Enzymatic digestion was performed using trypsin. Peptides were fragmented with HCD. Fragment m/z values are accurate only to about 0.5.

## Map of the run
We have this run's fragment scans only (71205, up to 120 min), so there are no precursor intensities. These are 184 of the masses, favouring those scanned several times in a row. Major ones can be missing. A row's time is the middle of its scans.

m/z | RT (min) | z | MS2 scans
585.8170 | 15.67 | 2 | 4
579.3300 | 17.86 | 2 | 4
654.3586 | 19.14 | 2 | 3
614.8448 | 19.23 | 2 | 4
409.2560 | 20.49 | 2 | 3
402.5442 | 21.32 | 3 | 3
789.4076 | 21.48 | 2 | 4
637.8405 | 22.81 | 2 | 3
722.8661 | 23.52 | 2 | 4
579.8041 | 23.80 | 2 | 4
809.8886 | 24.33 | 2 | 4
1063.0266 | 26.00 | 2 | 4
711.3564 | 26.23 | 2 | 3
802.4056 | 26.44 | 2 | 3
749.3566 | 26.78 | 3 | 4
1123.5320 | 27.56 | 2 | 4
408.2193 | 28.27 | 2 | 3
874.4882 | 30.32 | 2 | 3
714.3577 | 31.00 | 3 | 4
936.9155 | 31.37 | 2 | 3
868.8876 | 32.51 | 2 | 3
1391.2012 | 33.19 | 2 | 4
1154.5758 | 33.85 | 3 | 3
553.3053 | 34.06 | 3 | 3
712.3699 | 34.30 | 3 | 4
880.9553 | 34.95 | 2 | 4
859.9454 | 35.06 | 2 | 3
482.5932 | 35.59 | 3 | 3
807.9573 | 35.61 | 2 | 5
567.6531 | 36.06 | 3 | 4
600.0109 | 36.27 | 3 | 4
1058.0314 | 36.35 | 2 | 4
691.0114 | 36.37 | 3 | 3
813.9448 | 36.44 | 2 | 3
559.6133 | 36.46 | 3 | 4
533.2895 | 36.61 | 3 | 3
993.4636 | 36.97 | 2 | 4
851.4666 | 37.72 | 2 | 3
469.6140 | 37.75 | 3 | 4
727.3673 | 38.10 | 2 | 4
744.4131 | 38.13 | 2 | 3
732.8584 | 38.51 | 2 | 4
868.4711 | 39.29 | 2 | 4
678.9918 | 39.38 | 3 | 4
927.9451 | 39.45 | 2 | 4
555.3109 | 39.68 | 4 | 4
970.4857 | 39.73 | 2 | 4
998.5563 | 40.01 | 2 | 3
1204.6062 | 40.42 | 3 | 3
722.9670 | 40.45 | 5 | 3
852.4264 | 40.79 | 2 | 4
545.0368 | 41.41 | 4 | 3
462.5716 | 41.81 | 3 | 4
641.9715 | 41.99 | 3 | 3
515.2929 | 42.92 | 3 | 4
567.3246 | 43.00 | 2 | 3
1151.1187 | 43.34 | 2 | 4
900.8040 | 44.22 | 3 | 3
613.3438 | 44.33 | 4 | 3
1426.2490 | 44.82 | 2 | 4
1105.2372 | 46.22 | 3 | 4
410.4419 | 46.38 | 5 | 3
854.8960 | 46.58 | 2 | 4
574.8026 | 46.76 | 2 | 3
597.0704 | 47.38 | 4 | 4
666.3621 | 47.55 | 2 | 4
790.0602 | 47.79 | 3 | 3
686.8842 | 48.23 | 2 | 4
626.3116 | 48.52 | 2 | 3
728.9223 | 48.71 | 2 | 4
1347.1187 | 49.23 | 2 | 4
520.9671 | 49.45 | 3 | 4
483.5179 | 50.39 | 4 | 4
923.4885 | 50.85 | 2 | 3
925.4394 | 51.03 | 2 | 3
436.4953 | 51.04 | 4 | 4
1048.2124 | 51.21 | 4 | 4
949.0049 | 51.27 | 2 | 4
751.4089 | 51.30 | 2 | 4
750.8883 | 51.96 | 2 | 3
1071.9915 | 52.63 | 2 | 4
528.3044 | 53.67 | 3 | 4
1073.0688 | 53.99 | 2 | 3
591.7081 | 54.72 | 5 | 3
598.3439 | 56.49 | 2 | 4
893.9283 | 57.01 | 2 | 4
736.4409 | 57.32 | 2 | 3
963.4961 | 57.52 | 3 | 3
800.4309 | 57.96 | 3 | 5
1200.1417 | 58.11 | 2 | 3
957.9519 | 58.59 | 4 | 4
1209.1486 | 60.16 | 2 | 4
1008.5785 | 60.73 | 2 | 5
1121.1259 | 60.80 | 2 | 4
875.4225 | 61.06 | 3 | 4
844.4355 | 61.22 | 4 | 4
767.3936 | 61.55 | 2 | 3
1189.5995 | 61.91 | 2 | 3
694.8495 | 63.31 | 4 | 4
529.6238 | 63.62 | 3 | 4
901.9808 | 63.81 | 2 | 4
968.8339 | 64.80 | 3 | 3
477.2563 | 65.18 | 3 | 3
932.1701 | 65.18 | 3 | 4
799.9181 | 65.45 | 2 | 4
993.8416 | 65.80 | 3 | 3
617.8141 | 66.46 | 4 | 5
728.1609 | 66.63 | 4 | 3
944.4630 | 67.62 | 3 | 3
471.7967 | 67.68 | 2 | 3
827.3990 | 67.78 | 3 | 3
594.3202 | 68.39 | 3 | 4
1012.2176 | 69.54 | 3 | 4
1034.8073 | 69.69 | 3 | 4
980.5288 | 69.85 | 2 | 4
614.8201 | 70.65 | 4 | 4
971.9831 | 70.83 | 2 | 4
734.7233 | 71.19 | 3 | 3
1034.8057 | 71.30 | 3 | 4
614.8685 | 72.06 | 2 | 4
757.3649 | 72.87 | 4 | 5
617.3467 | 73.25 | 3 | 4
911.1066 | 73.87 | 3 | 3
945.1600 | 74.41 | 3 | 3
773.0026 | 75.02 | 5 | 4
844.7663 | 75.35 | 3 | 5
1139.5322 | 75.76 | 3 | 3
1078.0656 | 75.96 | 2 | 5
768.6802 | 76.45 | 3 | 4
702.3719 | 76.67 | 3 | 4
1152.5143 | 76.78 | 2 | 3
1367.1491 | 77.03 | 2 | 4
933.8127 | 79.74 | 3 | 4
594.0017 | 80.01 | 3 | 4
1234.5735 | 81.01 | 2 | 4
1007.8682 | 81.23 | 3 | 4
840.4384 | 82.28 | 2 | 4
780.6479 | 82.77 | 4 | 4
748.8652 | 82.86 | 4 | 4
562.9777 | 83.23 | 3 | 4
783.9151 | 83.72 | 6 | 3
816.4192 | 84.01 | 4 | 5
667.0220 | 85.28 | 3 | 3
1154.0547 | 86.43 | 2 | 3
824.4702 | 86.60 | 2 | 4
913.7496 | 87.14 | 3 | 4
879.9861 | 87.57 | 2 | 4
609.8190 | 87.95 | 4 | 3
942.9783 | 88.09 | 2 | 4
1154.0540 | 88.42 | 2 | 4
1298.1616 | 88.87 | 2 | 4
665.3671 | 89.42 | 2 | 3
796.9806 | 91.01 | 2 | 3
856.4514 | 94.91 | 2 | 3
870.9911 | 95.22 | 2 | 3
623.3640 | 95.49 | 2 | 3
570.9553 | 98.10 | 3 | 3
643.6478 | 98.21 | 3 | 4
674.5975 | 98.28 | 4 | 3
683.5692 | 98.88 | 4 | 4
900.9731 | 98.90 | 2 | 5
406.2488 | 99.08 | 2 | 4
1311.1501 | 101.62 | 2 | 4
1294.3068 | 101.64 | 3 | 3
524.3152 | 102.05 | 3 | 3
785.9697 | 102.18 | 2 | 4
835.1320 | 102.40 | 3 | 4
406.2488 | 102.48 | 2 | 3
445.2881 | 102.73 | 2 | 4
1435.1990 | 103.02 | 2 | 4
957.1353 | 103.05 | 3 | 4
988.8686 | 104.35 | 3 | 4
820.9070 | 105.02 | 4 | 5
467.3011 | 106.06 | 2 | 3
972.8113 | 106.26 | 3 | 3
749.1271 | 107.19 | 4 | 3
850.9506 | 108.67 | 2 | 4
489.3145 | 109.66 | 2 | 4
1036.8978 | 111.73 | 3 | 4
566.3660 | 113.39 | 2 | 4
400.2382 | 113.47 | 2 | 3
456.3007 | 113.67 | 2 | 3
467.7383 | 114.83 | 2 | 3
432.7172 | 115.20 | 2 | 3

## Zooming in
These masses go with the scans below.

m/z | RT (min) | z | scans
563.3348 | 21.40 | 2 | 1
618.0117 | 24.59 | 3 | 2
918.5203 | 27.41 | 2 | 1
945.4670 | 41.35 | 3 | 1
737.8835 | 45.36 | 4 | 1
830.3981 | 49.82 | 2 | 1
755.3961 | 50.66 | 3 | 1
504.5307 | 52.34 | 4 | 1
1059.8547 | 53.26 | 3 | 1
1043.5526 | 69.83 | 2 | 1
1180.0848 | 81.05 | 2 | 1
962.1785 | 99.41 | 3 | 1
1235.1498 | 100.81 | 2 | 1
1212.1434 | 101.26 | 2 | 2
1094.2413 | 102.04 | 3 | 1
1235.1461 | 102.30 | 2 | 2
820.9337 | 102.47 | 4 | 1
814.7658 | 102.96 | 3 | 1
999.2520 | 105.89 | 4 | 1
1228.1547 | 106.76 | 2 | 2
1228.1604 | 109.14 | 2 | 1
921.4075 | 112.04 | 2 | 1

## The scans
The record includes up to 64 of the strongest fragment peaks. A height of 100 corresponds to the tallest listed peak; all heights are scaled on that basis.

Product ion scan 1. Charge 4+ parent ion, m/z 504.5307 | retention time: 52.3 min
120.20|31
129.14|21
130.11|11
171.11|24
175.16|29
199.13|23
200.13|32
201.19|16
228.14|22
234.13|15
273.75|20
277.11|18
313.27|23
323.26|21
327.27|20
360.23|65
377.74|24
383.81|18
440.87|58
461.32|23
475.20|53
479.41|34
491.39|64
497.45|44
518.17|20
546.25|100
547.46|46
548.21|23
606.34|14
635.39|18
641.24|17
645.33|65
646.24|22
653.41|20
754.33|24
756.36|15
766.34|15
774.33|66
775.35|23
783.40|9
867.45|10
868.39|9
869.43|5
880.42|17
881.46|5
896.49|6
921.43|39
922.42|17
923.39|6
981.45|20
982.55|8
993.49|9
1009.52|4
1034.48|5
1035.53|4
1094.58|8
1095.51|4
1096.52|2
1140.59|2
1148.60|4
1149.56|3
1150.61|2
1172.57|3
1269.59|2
Likeliest peptide: TPGRTQLINLFEVADGKR [almost certain]
Peak assignments:
120.20|31 = imm. F
129.14|21 = none
130.11|11 = none
171.11|24 = a2
175.16|29 = y1
199.13|23 = b2
200.13|32 = none
201.19|16 = none
228.14|22 = a3
234.13|15 = none
273.75|20 = y5++
277.11|18 = none
313.27|23 = none
323.26|21 = y6++
327.27|20 = none
360.23|65 = y3
377.74|24 = none
383.81|18 = y10+++
440.87|58 = none
461.32|23 = y8++
475.20|53 = y4
479.41|34 = none
491.39|64 = b9++
497.45|44 = none
518.17|20 = y9++
546.25|100 = y5
547.46|46 = none
548.21|23 = b10++
606.34|14 = y16+++
635.39|18 = none
641.24|17 = b6
645.33|65 = y6
646.24|22 = y6 M+1
653.41|20 = none
754.33|24 = b7
756.36|15 = y7-H2O
766.34|15 = none
774.33|66 = y7
775.35|23 = y7 M+1
783.40|9 = none
867.45|10 = b8
868.39|9 = none
869.43|5 = none
880.42|17 = y15++
881.46|5 = none
896.49|6 = none
921.43|39 = y8
922.42|17 = y8 M+1
923.39|6 = none
981.45|20 = b9
982.55|8 = b9 M+1
993.49|9 = none
1009.52|4 = none
1034.48|5 = y9
1035.53|4 = none
1094.58|8 = b10
1095.51|4 = b10 M+1
1096.52|2 = none
1140.59|2 = none
1148.60|4 = y10
1149.56|3 = y10 M+1
1150.61|2 = none
1172.57|3 = none
1269.59|2 = none

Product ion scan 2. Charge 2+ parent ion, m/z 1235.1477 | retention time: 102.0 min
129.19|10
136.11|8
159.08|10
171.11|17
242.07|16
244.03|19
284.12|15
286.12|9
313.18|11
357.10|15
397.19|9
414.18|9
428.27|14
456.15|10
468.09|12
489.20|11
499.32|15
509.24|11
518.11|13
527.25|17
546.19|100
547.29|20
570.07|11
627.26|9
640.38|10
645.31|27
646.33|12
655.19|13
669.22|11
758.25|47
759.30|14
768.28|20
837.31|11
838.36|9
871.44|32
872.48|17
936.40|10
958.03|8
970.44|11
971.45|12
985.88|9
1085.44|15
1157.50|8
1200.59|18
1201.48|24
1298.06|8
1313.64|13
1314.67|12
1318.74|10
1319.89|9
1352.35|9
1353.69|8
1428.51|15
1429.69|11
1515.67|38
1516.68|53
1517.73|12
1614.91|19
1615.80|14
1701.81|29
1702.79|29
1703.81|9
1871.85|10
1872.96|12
Likeliest peptide: VALQDAGLSVSDIDDVILVGGQT[Formyl]R [highly likely]
Peak assignments:
129.19|10 = none
136.11|8 = none
159.08|10 = none
171.11|17 = b2
242.07|16 = none
244.03|19 = none
284.12|15 = b3
286.12|9 = y2-H2O
313.18|11 = none
357.10|15 = none
397.19|9 = none
414.18|9 = y3-H2O
428.27|14 = none
456.15|10 = none
468.09|12 = none
489.20|11 = y4
499.32|15 = a5
509.24|11 = b5-H2O
518.11|13 = none
527.25|17 = b5
546.19|100 = y5
547.29|20 = y5 M+1
570.07|11 = none
627.26|9 = a7 or y6-H2O
640.38|10 = none
645.31|27 = y6
646.33|12 = y6 M+1
655.19|13 = b7
669.22|11 = none
758.25|47 = y7 or y14++
759.30|14 = none
768.28|20 = b8
837.31|11 = b9-H2O
838.36|9 = none
871.44|32 = y8
872.48|17 = y8 M+1
936.40|10 = b10-H2O or y18++
958.03|8 = none
970.44|11 = y9
971.45|12 = none
985.88|9 = none
1085.44|15 = y10
1157.50|8 = none
1200.59|18 = y11
1201.48|24 = none
1298.06|8 = none
1313.64|13 = y12
1314.67|12 = y12 M+1
1318.74|10 = none
1319.89|9 = none
1352.35|9 = none
1353.69|8 = none
1428.51|15 = none
1429.69|11 = none
1515.67|38 = y14
1516.68|53 = none
1517.73|12 = none
1614.91|19 = y15
1615.80|14 = y15 M+1
1701.81|29 = y16
1702.79|29 = y16 M+1
1703.81|9 = none
1871.85|10 = y18
1872.96|12 = y18 M+1

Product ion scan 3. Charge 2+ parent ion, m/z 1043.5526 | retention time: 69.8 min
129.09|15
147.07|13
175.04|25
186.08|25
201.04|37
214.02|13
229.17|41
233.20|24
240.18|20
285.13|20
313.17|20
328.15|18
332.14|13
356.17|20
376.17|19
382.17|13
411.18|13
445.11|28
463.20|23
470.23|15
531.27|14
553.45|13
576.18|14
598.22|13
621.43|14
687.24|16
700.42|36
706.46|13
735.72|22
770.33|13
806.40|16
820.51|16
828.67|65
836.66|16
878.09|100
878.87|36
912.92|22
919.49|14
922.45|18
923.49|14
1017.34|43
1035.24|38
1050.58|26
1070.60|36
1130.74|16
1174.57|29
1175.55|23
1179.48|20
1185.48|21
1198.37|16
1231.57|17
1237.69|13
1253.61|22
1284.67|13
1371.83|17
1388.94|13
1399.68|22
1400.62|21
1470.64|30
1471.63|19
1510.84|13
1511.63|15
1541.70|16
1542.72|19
Likeliest peptide: VEFSIEQGQRGPAAANVVTL [almost certain]
Peak assignments:
129.09|15 = none
147.07|13 = none
175.04|25 = none
186.08|25 = none
201.04|37 = a2
214.02|13 = none
229.17|41 = b2
233.20|24 = y2
240.18|20 = none
285.13|20 = none
313.17|20 = none
328.15|18 = none
332.14|13 = y3
356.17|20 = none
376.17|19 = b3
382.17|13 = none
411.18|13 = none
445.11|28 = b4-H2O
463.20|23 = b4
470.23|15 = none
531.27|14 = none
553.45|13 = none
576.18|14 = b5
598.22|13 = none
621.43|14 = none
687.24|16 = b6-H2O or y7
700.42|36 = b13++
706.46|13 = none
735.72|22 = none
770.33|13 = none
806.40|16 = none
820.51|16 = none
828.67|65 = b16++
836.66|16 = none
878.09|100 = b17++
878.87|36 = none
912.92|22 = none
919.49|14 = none
922.45|18 = none
923.49|14 = none
1017.34|43 = none
1035.24|38 = none
1050.58|26 = y11-H2O
1070.60|36 = none
1130.74|16 = none
1174.57|29 = b10
1175.55|23 = b10 M+1
1179.48|20 = none
1185.48|21 = none
1198.37|16 = none
1231.57|17 = b11
1237.69|13 = none
1253.61|22 = y13
1284.67|13 = none
1371.83|17 = none
1388.94|13 = none
1399.68|22 = b13
1400.62|21 = b13 M+1
1470.64|30 = b14
1471.63|19 = b14 M+1
1510.84|13 = y15
1511.63|15 = none
1541.70|16 = b15
1542.72|19 = b15 M+1

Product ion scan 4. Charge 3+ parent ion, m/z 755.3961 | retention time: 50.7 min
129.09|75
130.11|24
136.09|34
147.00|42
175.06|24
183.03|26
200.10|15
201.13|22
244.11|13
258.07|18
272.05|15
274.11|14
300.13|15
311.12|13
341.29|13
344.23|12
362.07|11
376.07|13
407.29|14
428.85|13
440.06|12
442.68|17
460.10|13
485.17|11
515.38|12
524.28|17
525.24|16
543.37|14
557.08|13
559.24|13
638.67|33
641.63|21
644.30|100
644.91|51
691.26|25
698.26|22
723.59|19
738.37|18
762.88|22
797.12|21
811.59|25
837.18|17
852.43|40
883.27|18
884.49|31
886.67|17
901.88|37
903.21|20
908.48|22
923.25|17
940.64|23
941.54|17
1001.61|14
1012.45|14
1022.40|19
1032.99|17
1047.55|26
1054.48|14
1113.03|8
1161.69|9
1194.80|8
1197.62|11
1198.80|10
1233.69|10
Likeliest peptide: not identified

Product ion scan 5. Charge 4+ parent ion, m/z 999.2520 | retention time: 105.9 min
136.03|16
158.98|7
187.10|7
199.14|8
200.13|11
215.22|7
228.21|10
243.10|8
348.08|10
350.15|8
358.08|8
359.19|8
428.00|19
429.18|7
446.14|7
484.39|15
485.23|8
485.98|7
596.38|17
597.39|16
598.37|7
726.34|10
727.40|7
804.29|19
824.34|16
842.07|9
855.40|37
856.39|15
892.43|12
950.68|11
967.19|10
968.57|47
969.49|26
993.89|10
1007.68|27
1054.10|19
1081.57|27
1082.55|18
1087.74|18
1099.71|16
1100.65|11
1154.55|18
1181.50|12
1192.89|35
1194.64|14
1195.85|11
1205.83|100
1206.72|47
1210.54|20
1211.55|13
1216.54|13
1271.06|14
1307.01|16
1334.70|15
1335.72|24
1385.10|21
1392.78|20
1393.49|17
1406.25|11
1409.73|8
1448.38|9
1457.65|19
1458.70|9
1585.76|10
Likeliest peptide: TRLIIEELLEDGSDPDALYTIEHHLSADDLETLEK [highly likely]
Peak assignments:
136.03|16 = imm. Y
158.98|7 = none
187.10|7 = none
199.14|8 = none
200.13|11 = none
215.22|7 = none
228.21|10 = none
243.10|8 = b4++
348.08|10 = none
350.15|8 = none
358.08|8 = none
359.19|8 = none
428.00|19 = none
429.18|7 = none
446.14|7 = none
484.39|15 = b4
485.23|8 = none
485.98|7 = none
596.38|17 = none
597.39|16 = none
598.37|7 = none
726.34|10 = b6
727.40|7 = none
804.29|19 = y21+++
824.34|16 = none
842.07|9 = none
855.40|37 = b7
856.39|15 = b7 M+1
892.43|12 = none
950.68|11 = none
967.19|10 = none
968.57|47 = b8
969.49|26 = b8 M+1
993.89|10 = none
1007.68|27 = y17++
1054.10|19 = none
1081.57|27 = b9
1082.55|18 = b9 M+1
1087.74|18 = none
1099.71|16 = y19++
1100.65|11 = none
1154.55|18 = none
1181.50|12 = none
1192.89|35 = none
1194.64|14 = none
1195.85|11 = none
1205.83|100 = y21++
1206.72|47 = none
1210.54|20 = b10
1211.55|13 = b10 M+1
1216.54|13 = y11-NH3
1271.06|14 = none
1307.01|16 = y23++
1334.70|15 = none
1335.72|24 = none
1385.10|21 = none
1392.78|20 = y25++
1393.49|17 = none
1406.25|11 = none
1409.73|8 = none
1448.38|9 = none
1457.65|19 = y26++
1458.70|9 = none
1585.76|10 = none

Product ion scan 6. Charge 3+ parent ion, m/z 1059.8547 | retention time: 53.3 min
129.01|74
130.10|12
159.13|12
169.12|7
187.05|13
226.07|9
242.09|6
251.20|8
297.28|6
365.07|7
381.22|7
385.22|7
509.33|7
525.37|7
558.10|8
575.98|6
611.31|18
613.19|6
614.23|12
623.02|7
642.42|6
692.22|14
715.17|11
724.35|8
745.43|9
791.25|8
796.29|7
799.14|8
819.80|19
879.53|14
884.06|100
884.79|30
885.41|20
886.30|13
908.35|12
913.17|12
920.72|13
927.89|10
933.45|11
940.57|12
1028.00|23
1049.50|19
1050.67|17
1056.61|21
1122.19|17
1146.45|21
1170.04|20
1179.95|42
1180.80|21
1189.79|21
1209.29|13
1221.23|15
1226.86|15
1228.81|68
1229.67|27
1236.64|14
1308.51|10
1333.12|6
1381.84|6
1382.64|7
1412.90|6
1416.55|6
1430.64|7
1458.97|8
Likeliest peptide: no confident match

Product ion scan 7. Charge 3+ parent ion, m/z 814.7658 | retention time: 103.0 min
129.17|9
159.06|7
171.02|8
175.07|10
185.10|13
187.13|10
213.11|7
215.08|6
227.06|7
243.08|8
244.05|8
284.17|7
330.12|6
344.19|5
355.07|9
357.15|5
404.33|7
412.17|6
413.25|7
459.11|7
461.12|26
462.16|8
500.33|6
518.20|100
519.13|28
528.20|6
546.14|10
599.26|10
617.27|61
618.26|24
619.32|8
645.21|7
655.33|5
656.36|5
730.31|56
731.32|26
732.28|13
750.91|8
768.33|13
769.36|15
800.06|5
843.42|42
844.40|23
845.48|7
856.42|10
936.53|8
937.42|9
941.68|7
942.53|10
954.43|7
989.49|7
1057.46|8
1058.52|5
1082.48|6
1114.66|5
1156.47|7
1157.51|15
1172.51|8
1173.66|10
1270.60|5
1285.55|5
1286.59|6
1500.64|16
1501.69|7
Likeliest peptide: VALQ[Deamidated]DAGLSVSDIDDVILVGGQTR [highly likely]; VALQDAGLSVSDIDDVILVGGQTR with an M+1 precursor [less likely]
Deamidation and a 13C precursor both add about 1 Da.
Peak assignments, assuming the first:
129.17|9 = none
159.06|7 = none
171.02|8 = b2
175.07|10 = y1
185.10|13 = none
187.13|10 = none
213.11|7 = none
215.08|6 = none
227.06|7 = none
243.08|8 = none
244.05|8 = none
284.17|7 = b3
330.12|6 = none
344.19|5 = none
355.07|9 = none
357.15|5 = none
404.33|7 = none
412.17|6 = none
413.25|7 = b4
459.11|7 = none
461.12|26 = y4
462.16|8 = y4 M+1
500.33|6 = none
518.20|100 = y5
519.13|28 = y5 M+1
528.20|6 = b5
546.14|10 = none
599.26|10 = b6
617.27|61 = y6
618.26|24 = y6 M+1
619.32|8 = none
645.21|7 = none
655.33|5 = none
656.36|5 = b7
730.31|56 = y7
731.32|26 = y7 M+1
732.28|13 = none
750.91|8 = b15++
768.33|13 = none
769.36|15 = b8
800.06|5 = none
843.42|42 = y8
844.40|23 = y8 M+1
845.48|7 = none
856.42|10 = b9
936.53|8 = none
937.42|9 = b10-H2O
941.68|7 = none
942.53|10 = y9
954.43|7 = none
989.49|7 = none
1057.46|8 = y10
1058.52|5 = y10 M+1
1082.48|6 = none
1114.66|5 = none
1156.47|7 = none
1157.51|15 = b12
1172.51|8 = none
1173.66|10 = none
1270.60|5 = b13
1285.55|5 = y12
1286.59|6 = none
1500.64|16 = b15
1501.69|7 = b15 M+1

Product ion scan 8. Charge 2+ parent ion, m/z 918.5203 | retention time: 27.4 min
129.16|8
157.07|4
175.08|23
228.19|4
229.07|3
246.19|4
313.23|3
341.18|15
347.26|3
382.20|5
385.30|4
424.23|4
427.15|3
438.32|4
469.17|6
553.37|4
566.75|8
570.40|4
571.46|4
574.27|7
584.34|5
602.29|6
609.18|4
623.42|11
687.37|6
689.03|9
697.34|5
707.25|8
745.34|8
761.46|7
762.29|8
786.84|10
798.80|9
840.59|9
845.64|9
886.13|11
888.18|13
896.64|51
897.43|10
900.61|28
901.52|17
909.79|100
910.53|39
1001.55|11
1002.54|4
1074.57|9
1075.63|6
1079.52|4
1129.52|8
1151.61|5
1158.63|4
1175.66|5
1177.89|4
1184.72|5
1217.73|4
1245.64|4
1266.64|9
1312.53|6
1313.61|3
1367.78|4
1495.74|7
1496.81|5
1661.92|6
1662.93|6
Likeliest peptide: ALRQTHQTPVIMLTAR [almost certain]
Peak assignments:
129.16|8 = none
157.07|4 = none
175.08|23 = y1
228.19|4 = y2-H2O
229.07|3 = none
246.19|4 = y2
313.23|3 = a3
341.18|15 = b3
347.26|3 = y3
382.20|5 = none
385.30|4 = none
424.23|4 = none
427.15|3 = none
438.32|4 = none
469.17|6 = b4
553.37|4 = b5-NH3
566.75|8 = b10++
570.40|4 = b5
571.46|4 = none
574.27|7 = y5-NH3
584.34|5 = none
602.29|6 = none
609.18|4 = none
623.42|11 = b11++
687.37|6 = y6-NH3
689.03|9 = b12++
697.34|5 = none
707.25|8 = b6
745.34|8 = b13++
761.46|7 = none
762.29|8 = none
786.84|10 = none
798.80|9 = none
840.59|9 = none
845.64|9 = none
886.13|11 = none
888.18|13 = none
896.64|51 = none
897.43|10 = none
900.61|28 = y8
901.52|17 = y8 M+1
909.79|100 = p-H2O++
910.53|39 = none
1001.55|11 = y9
1002.54|4 = y9 M+1
1074.57|9 = none
1075.63|6 = none
1079.52|4 = none
1129.52|8 = y10
1151.61|5 = none
1158.63|4 = none
1175.66|5 = none
1177.89|4 = none
1184.72|5 = none
1217.73|4 = a11
1245.64|4 = b11
1266.64|9 = y11
1312.53|6 = none
1313.61|3 = none
1367.78|4 = y12
1495.74|7 = y13
1496.81|5 = y13 M+1
1661.92|6 = b15
1662.93|6 = b15 M+1

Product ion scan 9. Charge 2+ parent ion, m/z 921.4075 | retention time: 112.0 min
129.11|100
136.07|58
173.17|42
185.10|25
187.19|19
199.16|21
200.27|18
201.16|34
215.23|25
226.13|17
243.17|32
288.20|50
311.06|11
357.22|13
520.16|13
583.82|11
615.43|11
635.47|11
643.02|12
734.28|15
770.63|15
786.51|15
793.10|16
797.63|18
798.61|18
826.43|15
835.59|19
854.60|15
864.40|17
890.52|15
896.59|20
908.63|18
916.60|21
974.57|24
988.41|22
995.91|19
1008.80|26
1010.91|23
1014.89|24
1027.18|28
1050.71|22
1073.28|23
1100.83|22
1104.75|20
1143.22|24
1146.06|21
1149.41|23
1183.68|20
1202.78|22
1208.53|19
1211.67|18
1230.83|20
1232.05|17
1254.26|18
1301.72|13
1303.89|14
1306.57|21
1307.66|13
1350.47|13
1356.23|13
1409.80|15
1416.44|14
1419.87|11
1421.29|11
Likeliest peptide: no reliable match

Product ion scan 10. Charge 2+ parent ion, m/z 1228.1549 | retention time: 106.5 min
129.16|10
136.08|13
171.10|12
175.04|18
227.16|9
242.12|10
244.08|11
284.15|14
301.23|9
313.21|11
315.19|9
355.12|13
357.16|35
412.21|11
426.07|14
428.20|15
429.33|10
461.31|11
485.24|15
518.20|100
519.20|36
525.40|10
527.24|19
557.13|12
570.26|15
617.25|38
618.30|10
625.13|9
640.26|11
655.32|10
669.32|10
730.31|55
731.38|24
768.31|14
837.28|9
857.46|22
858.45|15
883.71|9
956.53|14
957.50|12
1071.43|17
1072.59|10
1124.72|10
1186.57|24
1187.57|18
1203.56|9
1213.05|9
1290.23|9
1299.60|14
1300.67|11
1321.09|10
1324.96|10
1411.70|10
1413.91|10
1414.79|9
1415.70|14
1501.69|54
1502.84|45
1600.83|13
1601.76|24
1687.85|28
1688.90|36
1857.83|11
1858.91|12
Likeliest peptide: none found

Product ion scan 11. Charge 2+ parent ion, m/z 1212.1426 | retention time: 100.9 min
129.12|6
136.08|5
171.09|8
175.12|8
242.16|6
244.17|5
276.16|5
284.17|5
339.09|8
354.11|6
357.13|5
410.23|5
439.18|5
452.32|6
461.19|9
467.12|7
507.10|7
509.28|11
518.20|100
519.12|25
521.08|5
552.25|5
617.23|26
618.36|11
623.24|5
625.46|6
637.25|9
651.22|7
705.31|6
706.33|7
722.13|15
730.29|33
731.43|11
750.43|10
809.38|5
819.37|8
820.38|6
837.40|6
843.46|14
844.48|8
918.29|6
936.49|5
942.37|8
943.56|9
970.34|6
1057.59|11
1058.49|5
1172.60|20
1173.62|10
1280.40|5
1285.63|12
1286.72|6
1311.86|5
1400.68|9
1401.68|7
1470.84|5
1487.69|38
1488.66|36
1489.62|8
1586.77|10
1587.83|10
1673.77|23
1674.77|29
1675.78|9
Relative to scan 7, this peptide measures about 19.00 Da lighter. Shared peaks include that scan's y4, y5, y6, y7, y8, y9, y10 and y12. Moved by the same mass: scan 7's b5 to 509.28, b7 to 637.25, b8 to 750.43, b9 to 837.40.
Likeliest peptide: VALQD[Dehydrated]AGLSVSDIDDVILVGGQTR [highly likely]
Peak assignments:
129.12|6 = none
136.08|5 = none
171.09|8 = b2
175.12|8 = y1
242.16|6 = none
244.17|5 = none
276.16|5 = y2
284.17|5 = b3
339.09|8 = none
354.11|6 = none
357.13|5 = none
410.23|5 = none
439.18|5 = none
452.32|6 = none
461.19|9 = y4
467.12|7 = none
507.10|7 = none
509.28|11 = b5
518.20|100 = y5
519.12|25 = y5 M+1
521.08|5 = none
552.25|5 = a6
617.23|26 = y6
618.36|11 = y6 M+1
623.24|5 = none
625.46|6 = none
637.25|9 = b7
651.22|7 = none
705.31|6 = none
706.33|7 = none
722.13|15 = none
730.29|33 = y7
731.43|11 = y7 M+1
750.43|10 = b8
809.38|5 = a9
819.37|8 = b9-H2O
820.38|6 = none
837.40|6 = b9
843.46|14 = y8
844.48|8 = y8 M+1
918.29|6 = b10-H2O
936.49|5 = b10
942.37|8 = y9
943.56|9 = none
970.34|6 = none
1057.59|11 = y10
1058.49|5 = y10 M+1
1172.60|20 = y11
1173.62|10 = y11 M+1
1280.40|5 = none
1285.63|12 = y12
1286.72|6 = y12 M+1
1311.86|5 = none
1400.68|9 = y13
1401.68|7 = y13 M+1
1470.84|5 = none
1487.69|38 = y14
1488.66|36 = y14 M+1
1489.62|8 = none
1586.77|10 = y15
1587.83|10 = y15 M+1
1673.77|23 = y16
1674.77|29 = y16 M+1
1675.78|9 = none

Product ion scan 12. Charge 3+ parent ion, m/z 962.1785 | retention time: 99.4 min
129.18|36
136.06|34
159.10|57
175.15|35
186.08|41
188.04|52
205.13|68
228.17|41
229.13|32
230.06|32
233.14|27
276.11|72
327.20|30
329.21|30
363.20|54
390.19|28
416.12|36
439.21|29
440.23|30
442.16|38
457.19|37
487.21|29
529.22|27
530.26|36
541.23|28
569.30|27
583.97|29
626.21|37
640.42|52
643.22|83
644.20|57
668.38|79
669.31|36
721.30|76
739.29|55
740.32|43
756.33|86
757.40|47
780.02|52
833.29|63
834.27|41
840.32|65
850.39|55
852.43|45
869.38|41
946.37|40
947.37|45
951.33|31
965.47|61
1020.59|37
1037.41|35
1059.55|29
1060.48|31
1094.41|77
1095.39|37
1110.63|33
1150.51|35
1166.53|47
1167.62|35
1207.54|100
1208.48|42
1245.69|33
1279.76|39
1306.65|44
Likeliest peptide: KVVLEVPASADGILDAVLEDEGTTVTSR [almost certain]
Peak assignments:
129.18|36 = none
136.06|34 = none
159.10|57 = none
175.15|35 = y1
186.08|41 = none
188.04|52 = none
205.13|68 = none
228.17|41 = b2
229.13|32 = none
230.06|32 = none
233.14|27 = none
276.11|72 = none
327.20|30 = b3
329.21|30 = none
363.20|54 = y3
390.19|28 = none
416.12|36 = none
439.21|29 = none
440.23|30 = b4
442.16|38 = none
457.19|37 = none
487.21|29 = none
529.22|27 = none
530.26|36 = none
541.23|28 = none
569.30|27 = b5
583.97|29 = b12++
626.21|37 = none
640.42|52 = b13++ or a6
643.22|83 = none
644.20|57 = none
668.38|79 = b6
669.31|36 = b6 M+1
721.30|76 = y7
739.29|55 = none
740.32|43 = none
756.33|86 = none
757.40|47 = none
780.02|52 = none
833.29|63 = none
834.27|41 = none
840.32|65 = none
850.39|55 = y8
852.43|45 = none
869.38|41 = none
946.37|40 = y18++
947.37|45 = none
951.33|31 = none
965.47|61 = y9
1020.59|37 = none
1037.41|35 = none
1059.55|29 = none
1060.48|31 = y21++
1094.41|77 = y10
1095.39|37 = y10 M+1
1110.63|33 = none
1150.51|35 = none
1166.53|47 = b12
1167.62|35 = b12 M+1
1207.54|100 = y11
1208.48|42 = y11 M+1
1245.69|33 = none
1279.76|39 = y25++ or b13
1306.65|44 = y12

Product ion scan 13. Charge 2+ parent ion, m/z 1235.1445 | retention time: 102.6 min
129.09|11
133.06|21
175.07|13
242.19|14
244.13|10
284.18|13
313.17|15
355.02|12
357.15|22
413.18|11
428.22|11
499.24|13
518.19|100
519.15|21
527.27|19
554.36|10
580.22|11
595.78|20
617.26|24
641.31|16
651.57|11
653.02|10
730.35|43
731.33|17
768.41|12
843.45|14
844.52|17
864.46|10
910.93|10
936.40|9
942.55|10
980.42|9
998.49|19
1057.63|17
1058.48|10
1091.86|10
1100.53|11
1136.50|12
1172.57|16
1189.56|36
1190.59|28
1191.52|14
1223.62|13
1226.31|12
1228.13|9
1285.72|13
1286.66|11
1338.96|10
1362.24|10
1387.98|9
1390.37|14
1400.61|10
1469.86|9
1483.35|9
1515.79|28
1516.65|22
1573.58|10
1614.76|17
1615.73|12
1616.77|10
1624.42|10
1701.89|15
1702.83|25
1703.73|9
The same precursor as scan 2. A modification may sit on another residue here, which would move the fragments between the two sites. Shared peaks include scan 2's b3, b5, b8, y14, y15 and y16.
Likeliest peptide: VALQDAGLSVS[Formyl]DIDDVILVGGQTR [highly likely]
Peak assignments:
129.09|11 = none
133.06|21 = none
175.07|13 = y1
242.19|14 = none
244.13|10 = none
284.18|13 = b3
313.17|15 = none
355.02|12 = none
357.15|22 = none
413.18|11 = none
428.22|11 = none
499.24|13 = a5
518.19|100 = y5
519.15|21 = y5 M+1
527.27|19 = b5
554.36|10 = none
580.22|11 = b6-H2O
595.78|20 = none
617.26|24 = y6
641.31|16 = none
651.57|11 = none
653.02|10 = none
730.35|43 = y7
731.33|17 = y7 M+1
768.41|12 = b8
843.45|14 = y8
844.52|17 = none
864.46|10 = none
910.93|10 = none
936.40|9 = b10-H2O or y18++
942.55|10 = y9
980.42|9 = none
998.49|19 = none
1057.63|17 = y10
1058.48|10 = y10 M+1
1091.86|10 = none
1100.53|11 = none
1136.50|12 = none
1172.57|16 = y11
1189.56|36 = none
1190.59|28 = none
1191.52|14 = none
1223.62|13 = none
1226.31|12 = p-H2O++
1228.13|9 = none
1285.72|13 = y12
1286.66|11 = y12 M+1
1338.96|10 = none
1362.24|10 = none
1387.98|9 = none
1390.37|14 = none
1400.61|10 = y13
1469.86|9 = none
1483.35|9 = none
1515.79|28 = y14
1516.65|22 = y14 M+1
1573.58|10 = none
1614.76|17 = y15
1615.73|12 = y15 M+1
1616.77|10 = none
1624.42|10 = none
1701.89|15 = y16
1702.83|25 = none
1703.73|9 = none

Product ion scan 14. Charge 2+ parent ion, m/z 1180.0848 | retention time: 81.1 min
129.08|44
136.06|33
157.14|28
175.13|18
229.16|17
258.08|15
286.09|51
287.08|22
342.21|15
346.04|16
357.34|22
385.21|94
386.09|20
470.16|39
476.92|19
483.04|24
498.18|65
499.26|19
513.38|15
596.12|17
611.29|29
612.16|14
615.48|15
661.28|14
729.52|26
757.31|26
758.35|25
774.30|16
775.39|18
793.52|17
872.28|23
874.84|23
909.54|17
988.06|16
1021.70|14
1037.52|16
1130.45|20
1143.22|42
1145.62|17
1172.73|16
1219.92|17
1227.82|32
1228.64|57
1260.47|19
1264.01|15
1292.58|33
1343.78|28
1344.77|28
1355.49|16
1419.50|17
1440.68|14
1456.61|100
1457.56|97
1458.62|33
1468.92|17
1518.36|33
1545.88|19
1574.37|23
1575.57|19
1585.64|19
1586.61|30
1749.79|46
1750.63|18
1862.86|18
Likeliest peptide: GVEVIIYEPVMKEDSFFNSR [almost certain]
Peak assignments:
129.08|44 = a2
136.06|33 = imm. Y
157.14|28 = b2
175.13|18 = y1
229.16|17 = none
258.08|15 = a3
286.09|51 = b3
287.08|22 = none
342.21|15 = none
346.04|16 = none
357.34|22 = none
385.21|94 = b4
386.09|20 = b4 M+1
470.16|39 = a5
476.92|19 = none
483.04|24 = none
498.18|65 = b5
499.26|19 = b5 M+1
513.38|15 = none
596.12|17 = none
611.29|29 = b6
612.16|14 = b6 M+1
615.48|15 = none
661.28|14 = none
729.52|26 = none
757.31|26 = y6
758.35|25 = none
774.30|16 = b7
775.39|18 = none
793.52|17 = y13++
872.28|23 = y7
874.84|23 = y14++
909.54|17 = none
988.06|16 = y16++
1021.70|14 = none
1037.52|16 = y17++
1130.45|20 = none
1143.22|42 = none
1145.62|17 = none
1172.73|16 = none
1219.92|17 = none
1227.82|32 = none
1228.64|57 = none
1260.47|19 = y10
1264.01|15 = none
1292.58|33 = none
1343.78|28 = none
1344.77|28 = none
1355.49|16 = none
1419.50|17 = none
1440.68|14 = none
1456.61|100 = y12
1457.56|97 = y12 M+1
1458.62|33 = none
1468.92|17 = none
1518.36|33 = none
1545.88|19 = none
1574.37|23 = none
1575.57|19 = none
1585.64|19 = y13
1586.61|30 = none
1749.79|46 = none
1750.63|18 = none
1862.86|18 = none

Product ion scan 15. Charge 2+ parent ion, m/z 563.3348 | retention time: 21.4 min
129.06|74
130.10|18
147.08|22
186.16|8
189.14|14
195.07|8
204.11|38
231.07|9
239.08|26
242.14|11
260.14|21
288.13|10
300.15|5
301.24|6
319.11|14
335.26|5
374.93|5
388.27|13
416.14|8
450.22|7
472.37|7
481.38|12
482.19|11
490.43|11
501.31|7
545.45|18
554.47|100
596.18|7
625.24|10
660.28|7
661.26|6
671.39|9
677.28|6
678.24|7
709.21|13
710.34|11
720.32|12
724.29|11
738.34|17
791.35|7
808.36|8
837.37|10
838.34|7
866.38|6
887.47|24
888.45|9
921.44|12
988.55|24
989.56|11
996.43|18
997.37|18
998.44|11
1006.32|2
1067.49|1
Likeliest peptide: HTTDGLLKLK [almost certain]
Peak assignments:
129.06|74 = y1-H2O
130.10|18 = none
147.08|22 = y1
186.16|8 = none
189.14|14 = none
195.07|8 = none
204.11|38 = none
231.07|9 = none
239.08|26 = b2
242.14|11 = y2-H2O
260.14|21 = y2
288.13|10 = none
300.15|5 = none
301.24|6 = none
319.11|14 = none
335.26|5 = none
374.93|5 = none
388.27|13 = y3
416.14|8 = none
450.22|7 = none
472.37|7 = none
481.38|12 = none
482.19|11 = none
490.43|11 = b9++
501.31|7 = y4
545.45|18 = none
554.47|100 = p-H2O++
596.18|7 = none
625.24|10 = b6
660.28|7 = none
661.26|6 = none
671.39|9 = y6
677.28|6 = none
678.24|7 = none
709.21|13 = none
710.34|11 = none
720.32|12 = b7-H2O
724.29|11 = none
738.34|17 = b7
791.35|7 = none
808.36|8 = none
837.37|10 = none
838.34|7 = none
866.38|6 = b8
887.47|24 = y8
888.45|9 = y8 M+1
921.44|12 = none
988.55|24 = y9
989.56|11 = y9 M+1
996.43|18 = none
997.37|18 = none
998.44|11 = none
1006.32|2 = none
1067.49|1 = none

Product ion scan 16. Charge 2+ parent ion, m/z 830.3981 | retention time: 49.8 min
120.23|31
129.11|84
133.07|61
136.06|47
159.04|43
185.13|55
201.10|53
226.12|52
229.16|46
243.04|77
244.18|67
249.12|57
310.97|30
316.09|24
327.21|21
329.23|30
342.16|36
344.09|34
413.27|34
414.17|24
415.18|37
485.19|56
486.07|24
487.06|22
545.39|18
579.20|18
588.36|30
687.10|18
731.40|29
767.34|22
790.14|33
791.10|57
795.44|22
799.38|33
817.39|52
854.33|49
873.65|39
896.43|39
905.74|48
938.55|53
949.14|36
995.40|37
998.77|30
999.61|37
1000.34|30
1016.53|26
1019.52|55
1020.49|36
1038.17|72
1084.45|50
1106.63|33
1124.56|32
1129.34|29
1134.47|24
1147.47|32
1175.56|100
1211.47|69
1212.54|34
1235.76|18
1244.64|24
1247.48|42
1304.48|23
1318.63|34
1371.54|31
Likeliest peptide: M[Oxidation]TSISEVTDVYGVSR [highly likely]
Peak assignments:
120.23|31 = a1
129.11|84 = none
133.07|61 = none
136.06|47 = imm. Y
159.04|43 = none
185.13|55 = none
201.10|53 = none
226.12|52 = none
229.16|46 = none
243.04|77 = none
244.18|67 = none
249.12|57 = b2
310.97|30 = none
316.09|24 = none
327.21|21 = none
329.23|30 = none
342.16|36 = none
344.09|34 = none
413.27|34 = none
414.17|24 = none
415.18|37 = none
485.19|56 = none
486.07|24 = none
487.06|22 = none
545.39|18 = none
579.20|18 = none
588.36|30 = none
687.10|18 = none
731.40|29 = none
767.34|22 = none
790.14|33 = none
791.10|57 = none
795.44|22 = y7
799.38|33 = none
817.39|52 = none
854.33|49 = none
873.65|39 = none
896.43|39 = y8
905.74|48 = none
938.55|53 = none
949.14|36 = none
995.40|37 = y9
998.77|30 = none
999.61|37 = none
1000.34|30 = none
1016.53|26 = none
1019.52|55 = none
1020.49|36 = none
1038.17|72 = none
1084.45|50 = none
1106.63|33 = none
1124.56|32 = y10
1129.34|29 = none
1134.47|24 = none
1147.47|32 = none
1175.56|100 = none
1211.47|69 = y11
1212.54|34 = y11 M+1
1235.76|18 = none
1244.64|24 = none
1247.48|42 = none
1304.48|23 = none
1318.63|34 = none
1371.54|31 = none

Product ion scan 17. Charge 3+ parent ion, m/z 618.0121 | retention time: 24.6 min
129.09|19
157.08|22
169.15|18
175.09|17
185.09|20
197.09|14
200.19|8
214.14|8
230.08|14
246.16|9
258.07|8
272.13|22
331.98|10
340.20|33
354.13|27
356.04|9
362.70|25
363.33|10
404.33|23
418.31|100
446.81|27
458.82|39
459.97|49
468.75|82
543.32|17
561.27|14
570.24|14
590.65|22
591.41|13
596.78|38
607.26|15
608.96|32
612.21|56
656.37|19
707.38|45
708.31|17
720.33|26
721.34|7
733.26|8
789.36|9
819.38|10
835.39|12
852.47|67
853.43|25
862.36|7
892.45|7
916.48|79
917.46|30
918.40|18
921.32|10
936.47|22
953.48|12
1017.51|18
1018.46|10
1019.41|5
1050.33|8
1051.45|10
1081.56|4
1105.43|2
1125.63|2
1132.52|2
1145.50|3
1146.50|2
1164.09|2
Against scan 8, the neutral mass is about 15.99 Da heavier. Recurring here: scan 8's b5, b6, y1 and y2. Shifted by that mass: scan 8's y8 to 916.48, y9 to 1017.51, y10 to 1145.50.
Likeliest peptide: ALRQTHQTPVIM[Oxidation]LTAR [almost certain]
Peak assignments:
129.09|19 = none
157.08|22 = a2 or y1-H2O
169.15|18 = none
175.09|17 = y1
185.09|20 = b2
197.09|14 = none
200.19|8 = none
214.14|8 = none
230.08|14 = none
246.16|9 = y2
258.07|8 = none
272.13|22 = none
331.98|10 = none
340.20|33 = none
354.13|27 = b6++
356.04|9 = none
362.70|25 = none
363.33|10 = none
404.33|23 = none
418.31|100 = b7++
446.81|27 = none
458.82|39 = y8++
459.97|49 = none
468.75|82 = b8++
543.32|17 = none
561.27|14 = none
570.24|14 = b5
590.65|22 = none
591.41|13 = none
596.78|38 = none
607.26|15 = y5
608.96|32 = none
612.21|56 = p-H2O+++
656.37|19 = none
707.38|45 = b6
708.31|17 = b6 M+1
720.33|26 = y6
721.34|7 = y6 M+1
733.26|8 = none
789.36|9 = none
819.38|10 = y7
835.39|12 = b7
852.47|67 = none
853.43|25 = none
862.36|7 = none
892.45|7 = none
916.48|79 = y8
917.46|30 = y8 M+1
918.40|18 = none
921.32|10 = none
936.47|22 = b8
953.48|12 = none
1017.51|18 = y9
1018.46|10 = y9 M+1
1019.41|5 = none
1050.33|8 = none
1051.45|10 = none
1081.56|4 = none
1105.43|2 = none
1125.63|2 = none
1132.52|2 = b10
1145.50|3 = y10
1146.50|2 = y10 M+1
1164.09|2 = none

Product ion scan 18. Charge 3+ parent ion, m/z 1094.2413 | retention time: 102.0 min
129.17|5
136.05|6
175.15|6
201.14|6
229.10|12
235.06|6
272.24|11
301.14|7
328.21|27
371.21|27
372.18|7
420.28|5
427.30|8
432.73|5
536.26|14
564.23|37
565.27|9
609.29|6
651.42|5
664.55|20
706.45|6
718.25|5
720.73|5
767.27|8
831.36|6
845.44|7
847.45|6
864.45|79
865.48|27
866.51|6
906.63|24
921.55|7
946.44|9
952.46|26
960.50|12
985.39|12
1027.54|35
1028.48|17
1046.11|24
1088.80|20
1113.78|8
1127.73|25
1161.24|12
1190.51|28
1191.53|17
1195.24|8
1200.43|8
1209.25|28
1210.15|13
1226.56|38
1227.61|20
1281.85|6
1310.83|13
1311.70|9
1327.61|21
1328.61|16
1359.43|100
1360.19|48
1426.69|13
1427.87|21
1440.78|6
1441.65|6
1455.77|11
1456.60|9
Likeliest peptide: DLVVHPGAGNPDGTVLNALLHYYPPIADVPR [almost certain]
Peak assignments:
129.17|5 = none
136.05|6 = imm. Y
175.15|6 = y1
201.14|6 = a2
229.10|12 = b2
235.06|6 = none
272.24|11 = y2
301.14|7 = none
328.21|27 = b3
371.21|27 = y3
372.18|7 = y3 M+1
420.28|5 = none
427.30|8 = b4
432.73|5 = y8++
536.26|14 = a5
564.23|37 = b5
565.27|9 = b5 M+1
609.29|6 = none
651.42|5 = none
664.55|20 = y11++
706.45|6 = b15-H2O++
718.25|5 = b7
720.73|5 = y12++
767.27|8 = y7
831.36|6 = y23+++
845.44|7 = none
847.45|6 = y8-NH3
864.45|79 = y8
865.48|27 = y8 M+1
866.51|6 = none
906.63|24 = y26+++
921.55|7 = none
946.44|9 = none
952.46|26 = y27+++
960.50|12 = b10
985.39|12 = y28+++
1027.54|35 = y9
1028.48|17 = y9 M+1
1046.11|24 = b21++ or y19-H2O++
1088.80|20 = none
1113.78|8 = none
1127.73|25 = b22++
1161.24|12 = y21++
1190.51|28 = y10
1191.53|17 = y10 M+1
1195.24|8 = none
1200.43|8 = none
1209.25|28 = b23++ or y22-H2O++
1210.15|13 = none
1226.56|38 = none
1227.61|20 = none
1281.85|6 = none
1310.83|13 = y25++
1311.70|9 = none
1327.61|21 = y11
1328.61|16 = y11 M+1
1359.43|100 = y26++
1360.19|48 = none
1426.69|13 = none
1427.87|21 = y27++
1440.78|6 = y12
1441.65|6 = y12 M+1
1455.77|11 = b28++
1456.60|9 = none

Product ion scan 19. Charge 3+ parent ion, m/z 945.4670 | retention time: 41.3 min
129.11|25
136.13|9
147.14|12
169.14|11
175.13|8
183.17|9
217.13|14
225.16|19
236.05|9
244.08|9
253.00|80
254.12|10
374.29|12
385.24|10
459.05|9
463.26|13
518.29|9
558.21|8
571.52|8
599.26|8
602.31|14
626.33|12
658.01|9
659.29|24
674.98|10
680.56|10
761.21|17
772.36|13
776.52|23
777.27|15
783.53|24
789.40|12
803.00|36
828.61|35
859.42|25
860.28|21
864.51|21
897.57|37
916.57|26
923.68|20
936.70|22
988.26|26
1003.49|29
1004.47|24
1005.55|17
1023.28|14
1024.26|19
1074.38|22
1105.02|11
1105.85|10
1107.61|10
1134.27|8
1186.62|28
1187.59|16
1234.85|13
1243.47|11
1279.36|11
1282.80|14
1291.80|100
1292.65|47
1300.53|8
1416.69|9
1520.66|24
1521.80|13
Likeliest peptide: DHPIYYAGPAKTPEGYASGSLGPTTAGR [almost certain]
Peak assignments:
129.11|25 = none
136.13|9 = imm. Y
147.14|12 = none
169.14|11 = none
175.13|8 = y1
183.17|9 = none
217.13|14 = none
225.16|19 = none
236.05|9 = none
244.08|9 = none
253.00|80 = b2
254.12|10 = none
374.29|12 = none
385.24|10 = none
459.05|9 = none
463.26|13 = b4
518.29|9 = none
558.21|8 = none
571.52|8 = none
599.26|8 = none
602.31|14 = y6
626.33|12 = b5
658.01|9 = b12++
659.29|24 = y7
674.98|10 = none
680.56|10 = none
761.21|17 = y16++ or a6
772.36|13 = y8
776.52|23 = none
777.27|15 = none
783.53|24 = none
789.40|12 = b6
803.00|36 = none
828.61|35 = none
859.42|25 = y9
860.28|21 = none
864.51|21 = none
897.57|37 = none
916.57|26 = b17++ or y10
923.68|20 = none
936.70|22 = none
988.26|26 = y21++ or b19++
1003.49|29 = y11
1004.47|24 = none
1005.55|17 = none
1023.28|14 = none
1024.26|19 = none
1074.38|22 = y12
1105.02|11 = y23++
1105.85|10 = none
1107.61|10 = none
1134.27|8 = none
1186.62|28 = y24++
1187.59|16 = none
1234.85|13 = none
1243.47|11 = y25++
1279.36|11 = none
1282.80|14 = none
1291.80|100 = y26++
1292.65|47 = none
1300.53|8 = none
1416.69|9 = none
1520.66|24 = y16
1521.80|13 = y16 M+1

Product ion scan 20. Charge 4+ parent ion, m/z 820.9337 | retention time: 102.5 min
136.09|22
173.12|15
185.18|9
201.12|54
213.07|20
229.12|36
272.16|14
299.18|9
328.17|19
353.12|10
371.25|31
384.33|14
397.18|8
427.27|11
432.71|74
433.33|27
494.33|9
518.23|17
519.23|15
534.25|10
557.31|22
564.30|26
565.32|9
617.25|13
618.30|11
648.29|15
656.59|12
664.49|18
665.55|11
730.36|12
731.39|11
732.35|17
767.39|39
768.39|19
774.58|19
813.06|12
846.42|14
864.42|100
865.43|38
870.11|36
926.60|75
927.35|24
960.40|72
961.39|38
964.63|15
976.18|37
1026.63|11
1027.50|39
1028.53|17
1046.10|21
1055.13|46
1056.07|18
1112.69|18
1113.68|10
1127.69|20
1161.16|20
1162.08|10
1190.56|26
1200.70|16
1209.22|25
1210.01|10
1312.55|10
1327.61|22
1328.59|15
Same neutral mass as scan 18, at another charge and at about the same time. Shared peaks include that scan's y7, y8, y8++, y9, y10, y11, y11++ and y21++.
Likeliest peptide: DLVVHPGAGNPDGTVLNALLHYYPPIADVPR [almost certain]
Peak assignments:
136.09|22 = imm. Y
173.12|15 = none
185.18|9 = none
201.12|54 = a2
213.07|20 = none
229.12|36 = b2
272.16|14 = y2
299.18|9 = none
328.17|19 = b3
353.12|10 = none
371.25|31 = y3
384.33|14 = y7++
397.18|8 = none
427.27|11 = b4
432.71|74 = y8++
433.33|27 = none
494.33|9 = none
518.23|17 = none
519.23|15 = none
534.25|10 = none
557.31|22 = y5
564.30|26 = b5
565.32|9 = b5 M+1
617.25|13 = none
618.30|11 = none
648.29|15 = none
656.59|12 = none
664.49|18 = y11++
665.55|11 = none
730.36|12 = none
731.39|11 = none
732.35|17 = none
767.39|39 = y7
768.39|19 = y7 M+1
774.58|19 = y21+++
813.06|12 = none
846.42|14 = b9
864.42|100 = y8
865.43|38 = y8 M+1
870.11|36 = y15++
926.60|75 = y16++
927.35|24 = none
960.40|72 = b10
961.39|38 = b10 M+1
964.63|15 = none
976.18|37 = y17++
1026.63|11 = y18++
1027.50|39 = y9
1028.53|17 = y9 M+1
1046.10|21 = b21++ or y19-H2O++
1055.13|46 = y19++
1056.07|18 = none
1112.69|18 = y20++
1113.68|10 = none
1127.69|20 = b22++
1161.16|20 = y21++
1162.08|10 = none
1190.56|26 = y10
1200.70|16 = none
1209.22|25 = b23++ or y22-H2O++
1210.01|10 = none
1312.55|10 = b14-H2O
1327.61|22 = y11
1328.59|15 = y11 M+1

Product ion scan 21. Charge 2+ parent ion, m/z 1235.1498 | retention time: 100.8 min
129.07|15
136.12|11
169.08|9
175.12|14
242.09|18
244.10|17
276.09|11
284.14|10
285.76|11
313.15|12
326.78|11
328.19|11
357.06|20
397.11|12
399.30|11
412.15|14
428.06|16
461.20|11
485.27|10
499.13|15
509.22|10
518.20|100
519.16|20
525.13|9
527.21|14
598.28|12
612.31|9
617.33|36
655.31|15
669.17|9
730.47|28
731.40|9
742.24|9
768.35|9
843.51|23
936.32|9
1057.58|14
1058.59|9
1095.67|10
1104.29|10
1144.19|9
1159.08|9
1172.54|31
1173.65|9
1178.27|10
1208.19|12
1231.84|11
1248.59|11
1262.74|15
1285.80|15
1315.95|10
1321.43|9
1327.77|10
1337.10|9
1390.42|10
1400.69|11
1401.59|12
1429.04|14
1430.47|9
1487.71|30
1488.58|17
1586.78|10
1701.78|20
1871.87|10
The same precursor as scan 2. A modification may sit on another residue here, which would move the fragments between the two sites. Recurring here: that scan's b3, b5, b7, b8, y16 and y18.
Likeliest peptide: VALQDAGLS[Formyl]VSDIDDVILVGGQTR [highly likely]
Peak assignments:
129.07|15 = none
136.12|11 = none
169.08|9 = none
175.12|14 = y1
242.09|18 = none
244.10|17 = none
276.09|11 = y2
284.14|10 = b3
285.76|11 = none
313.15|12 = none
326.78|11 = none
328.19|11 = none
357.06|20 = none
397.11|12 = none
399.30|11 = none
412.15|14 = b4
428.06|16 = none
461.20|11 = y4
485.27|10 = none
499.13|15 = none
509.22|10 = b5-H2O
518.20|100 = y5
519.16|20 = y5 M+1
525.13|9 = none
527.21|14 = b5
598.28|12 = b6
612.31|9 = none
617.33|36 = y6
655.31|15 = b7
669.17|9 = none
730.47|28 = y7
731.40|9 = y7 M+1
742.24|9 = none
768.35|9 = b8
843.51|23 = y8
936.32|9 = none
1057.58|14 = y10
1058.59|9 = y10 M+1
1095.67|10 = none
1104.29|10 = none
1144.19|9 = none
1159.08|9 = none
1172.54|31 = y11
1173.65|9 = y11 M+1
1178.27|10 = none
1208.19|12 = none
1231.84|11 = none
1248.59|11 = none
1262.74|15 = none
1285.80|15 = y12
1315.95|10 = none
1321.43|9 = none
1327.77|10 = none
1337.10|9 = none
1390.42|10 = none
1400.69|11 = y13
1401.59|12 = y13 M+1
1429.04|14 = none
1430.47|9 = none
1487.71|30 = y14
1488.58|17 = y14 M+1
1586.78|10 = y15
1701.78|20 = y16
1871.87|10 = y18

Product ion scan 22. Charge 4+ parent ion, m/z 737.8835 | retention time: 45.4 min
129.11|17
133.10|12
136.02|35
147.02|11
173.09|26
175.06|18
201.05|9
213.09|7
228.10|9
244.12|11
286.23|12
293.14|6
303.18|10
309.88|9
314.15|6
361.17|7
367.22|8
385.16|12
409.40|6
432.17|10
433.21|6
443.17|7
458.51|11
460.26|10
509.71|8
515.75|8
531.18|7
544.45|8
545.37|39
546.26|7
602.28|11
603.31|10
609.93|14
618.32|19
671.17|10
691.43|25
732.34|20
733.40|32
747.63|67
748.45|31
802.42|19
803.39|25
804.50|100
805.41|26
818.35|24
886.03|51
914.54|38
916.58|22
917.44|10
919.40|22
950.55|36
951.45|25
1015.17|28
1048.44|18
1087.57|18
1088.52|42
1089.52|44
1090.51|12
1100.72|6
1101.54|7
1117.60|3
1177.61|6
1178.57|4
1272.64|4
Likeliest peptide: AITEQRRPASEAALLYEETAESVEKR with an M+1 precursor [almost certain]
Peak assignments:
129.11|17 = none
133.10|12 = none
136.02|35 = imm. Y
147.02|11 = none
173.09|26 = none
175.06|18 = y1
201.05|9 = none
213.09|7 = none
228.10|9 = none
244.12|11 = none
286.23|12 = b3 or y2-NH3
293.14|6 = none
303.18|10 = y2
309.88|9 = y5++
314.15|6 = none
361.17|7 = none
367.22|8 = none
385.16|12 = none
409.40|6 = none
432.17|10 = y3
433.21|6 = none
443.17|7 = none
458.51|11 = none
460.26|10 = y8++
509.71|8 = none
515.75|8 = none
531.18|7 = y4
544.45|8 = none
545.37|39 = none
546.26|7 = none
602.28|11 = none
603.31|10 = none
609.93|14 = none
618.32|19 = y5
671.17|10 = none
691.43|25 = b13++
732.34|20 = none
733.40|32 = p-H2O++++
747.63|67 = b14++
748.45|31 = none
802.42|19 = y21+++
803.39|25 = none
804.50|100 = b15++
805.41|26 = none
818.35|24 = y7
886.03|51 = b16++
914.54|38 = none
916.58|22 = none
917.44|10 = none
919.40|22 = y8
950.55|36 = b17++
951.45|25 = none
1015.17|28 = b18++
1048.44|18 = y9
1087.57|18 = none
1088.52|42 = none
1089.52|44 = none
1090.51|12 = none
1100.72|6 = none
1101.54|7 = b20++
1117.60|3 = none
1177.61|6 = y10
1178.57|4 = y10 M+1
1272.64|4 = none

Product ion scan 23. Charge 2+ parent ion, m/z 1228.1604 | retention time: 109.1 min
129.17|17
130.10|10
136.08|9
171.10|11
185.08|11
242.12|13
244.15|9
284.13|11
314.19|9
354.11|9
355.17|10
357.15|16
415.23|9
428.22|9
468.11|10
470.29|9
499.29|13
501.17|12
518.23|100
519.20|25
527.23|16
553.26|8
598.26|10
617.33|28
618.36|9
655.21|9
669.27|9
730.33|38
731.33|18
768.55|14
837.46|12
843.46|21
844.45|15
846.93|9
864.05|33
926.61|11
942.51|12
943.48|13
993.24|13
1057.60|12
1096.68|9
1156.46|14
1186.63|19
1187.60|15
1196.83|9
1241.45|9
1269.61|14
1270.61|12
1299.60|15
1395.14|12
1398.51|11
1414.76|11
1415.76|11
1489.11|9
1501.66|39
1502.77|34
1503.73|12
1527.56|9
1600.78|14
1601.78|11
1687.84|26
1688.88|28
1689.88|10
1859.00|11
Likeliest peptide: no peptide assigned

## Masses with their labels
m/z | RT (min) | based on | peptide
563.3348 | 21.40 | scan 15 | HTTDGLLKLK
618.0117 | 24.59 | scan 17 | ALRQTHQTPVIM[Oxidation]LTAR
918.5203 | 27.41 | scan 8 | ALRQTHQTPVIMLTAR
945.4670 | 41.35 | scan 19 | DHPIYYAGPAKTPEGYASGSLGPTTAGR
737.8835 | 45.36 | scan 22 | AITEQRRPASEAALLYEETAESVEKR with an M+1 precursor
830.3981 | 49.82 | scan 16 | M[Oxidation]TSISEVTDVYGVSR
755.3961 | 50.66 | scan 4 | unknown
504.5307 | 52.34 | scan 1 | TPGRTQLINLFEVADGKR
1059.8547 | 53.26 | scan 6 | unknown
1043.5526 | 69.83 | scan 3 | VEFSIEQGQRGPAAANVVTL
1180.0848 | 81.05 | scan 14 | GVEVIIYEPVMKEDSFFNSR
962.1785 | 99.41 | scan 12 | KVVLEVPASADGILDAVLEDEGTTVTSR
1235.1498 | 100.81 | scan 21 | VALQDAGLS[Formyl]VSDIDDVILVGGQTR
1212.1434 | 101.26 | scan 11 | VALQD[Dehydrated]AGLSVSDIDDVILVGGQTR
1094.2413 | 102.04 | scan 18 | DLVVHPGAGNPDGTVLNALLHYYPPIADVPR
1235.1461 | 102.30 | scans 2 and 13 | VALQDAGLSVS[Formyl]DIDDVILVGGQTR
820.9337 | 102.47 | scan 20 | DLVVHPGAGNPDGTVLNALLHYYPPIADVPR
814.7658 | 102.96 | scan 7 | VALQ[Deamidated]DAGLSVSDIDDVILVGGQTR
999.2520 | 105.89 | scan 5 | TRLIIEELLEDGSDPDALYTIEHHLSADDLETLEK
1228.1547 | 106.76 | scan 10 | unknown
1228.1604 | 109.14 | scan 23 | unknown
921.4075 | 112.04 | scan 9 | unknown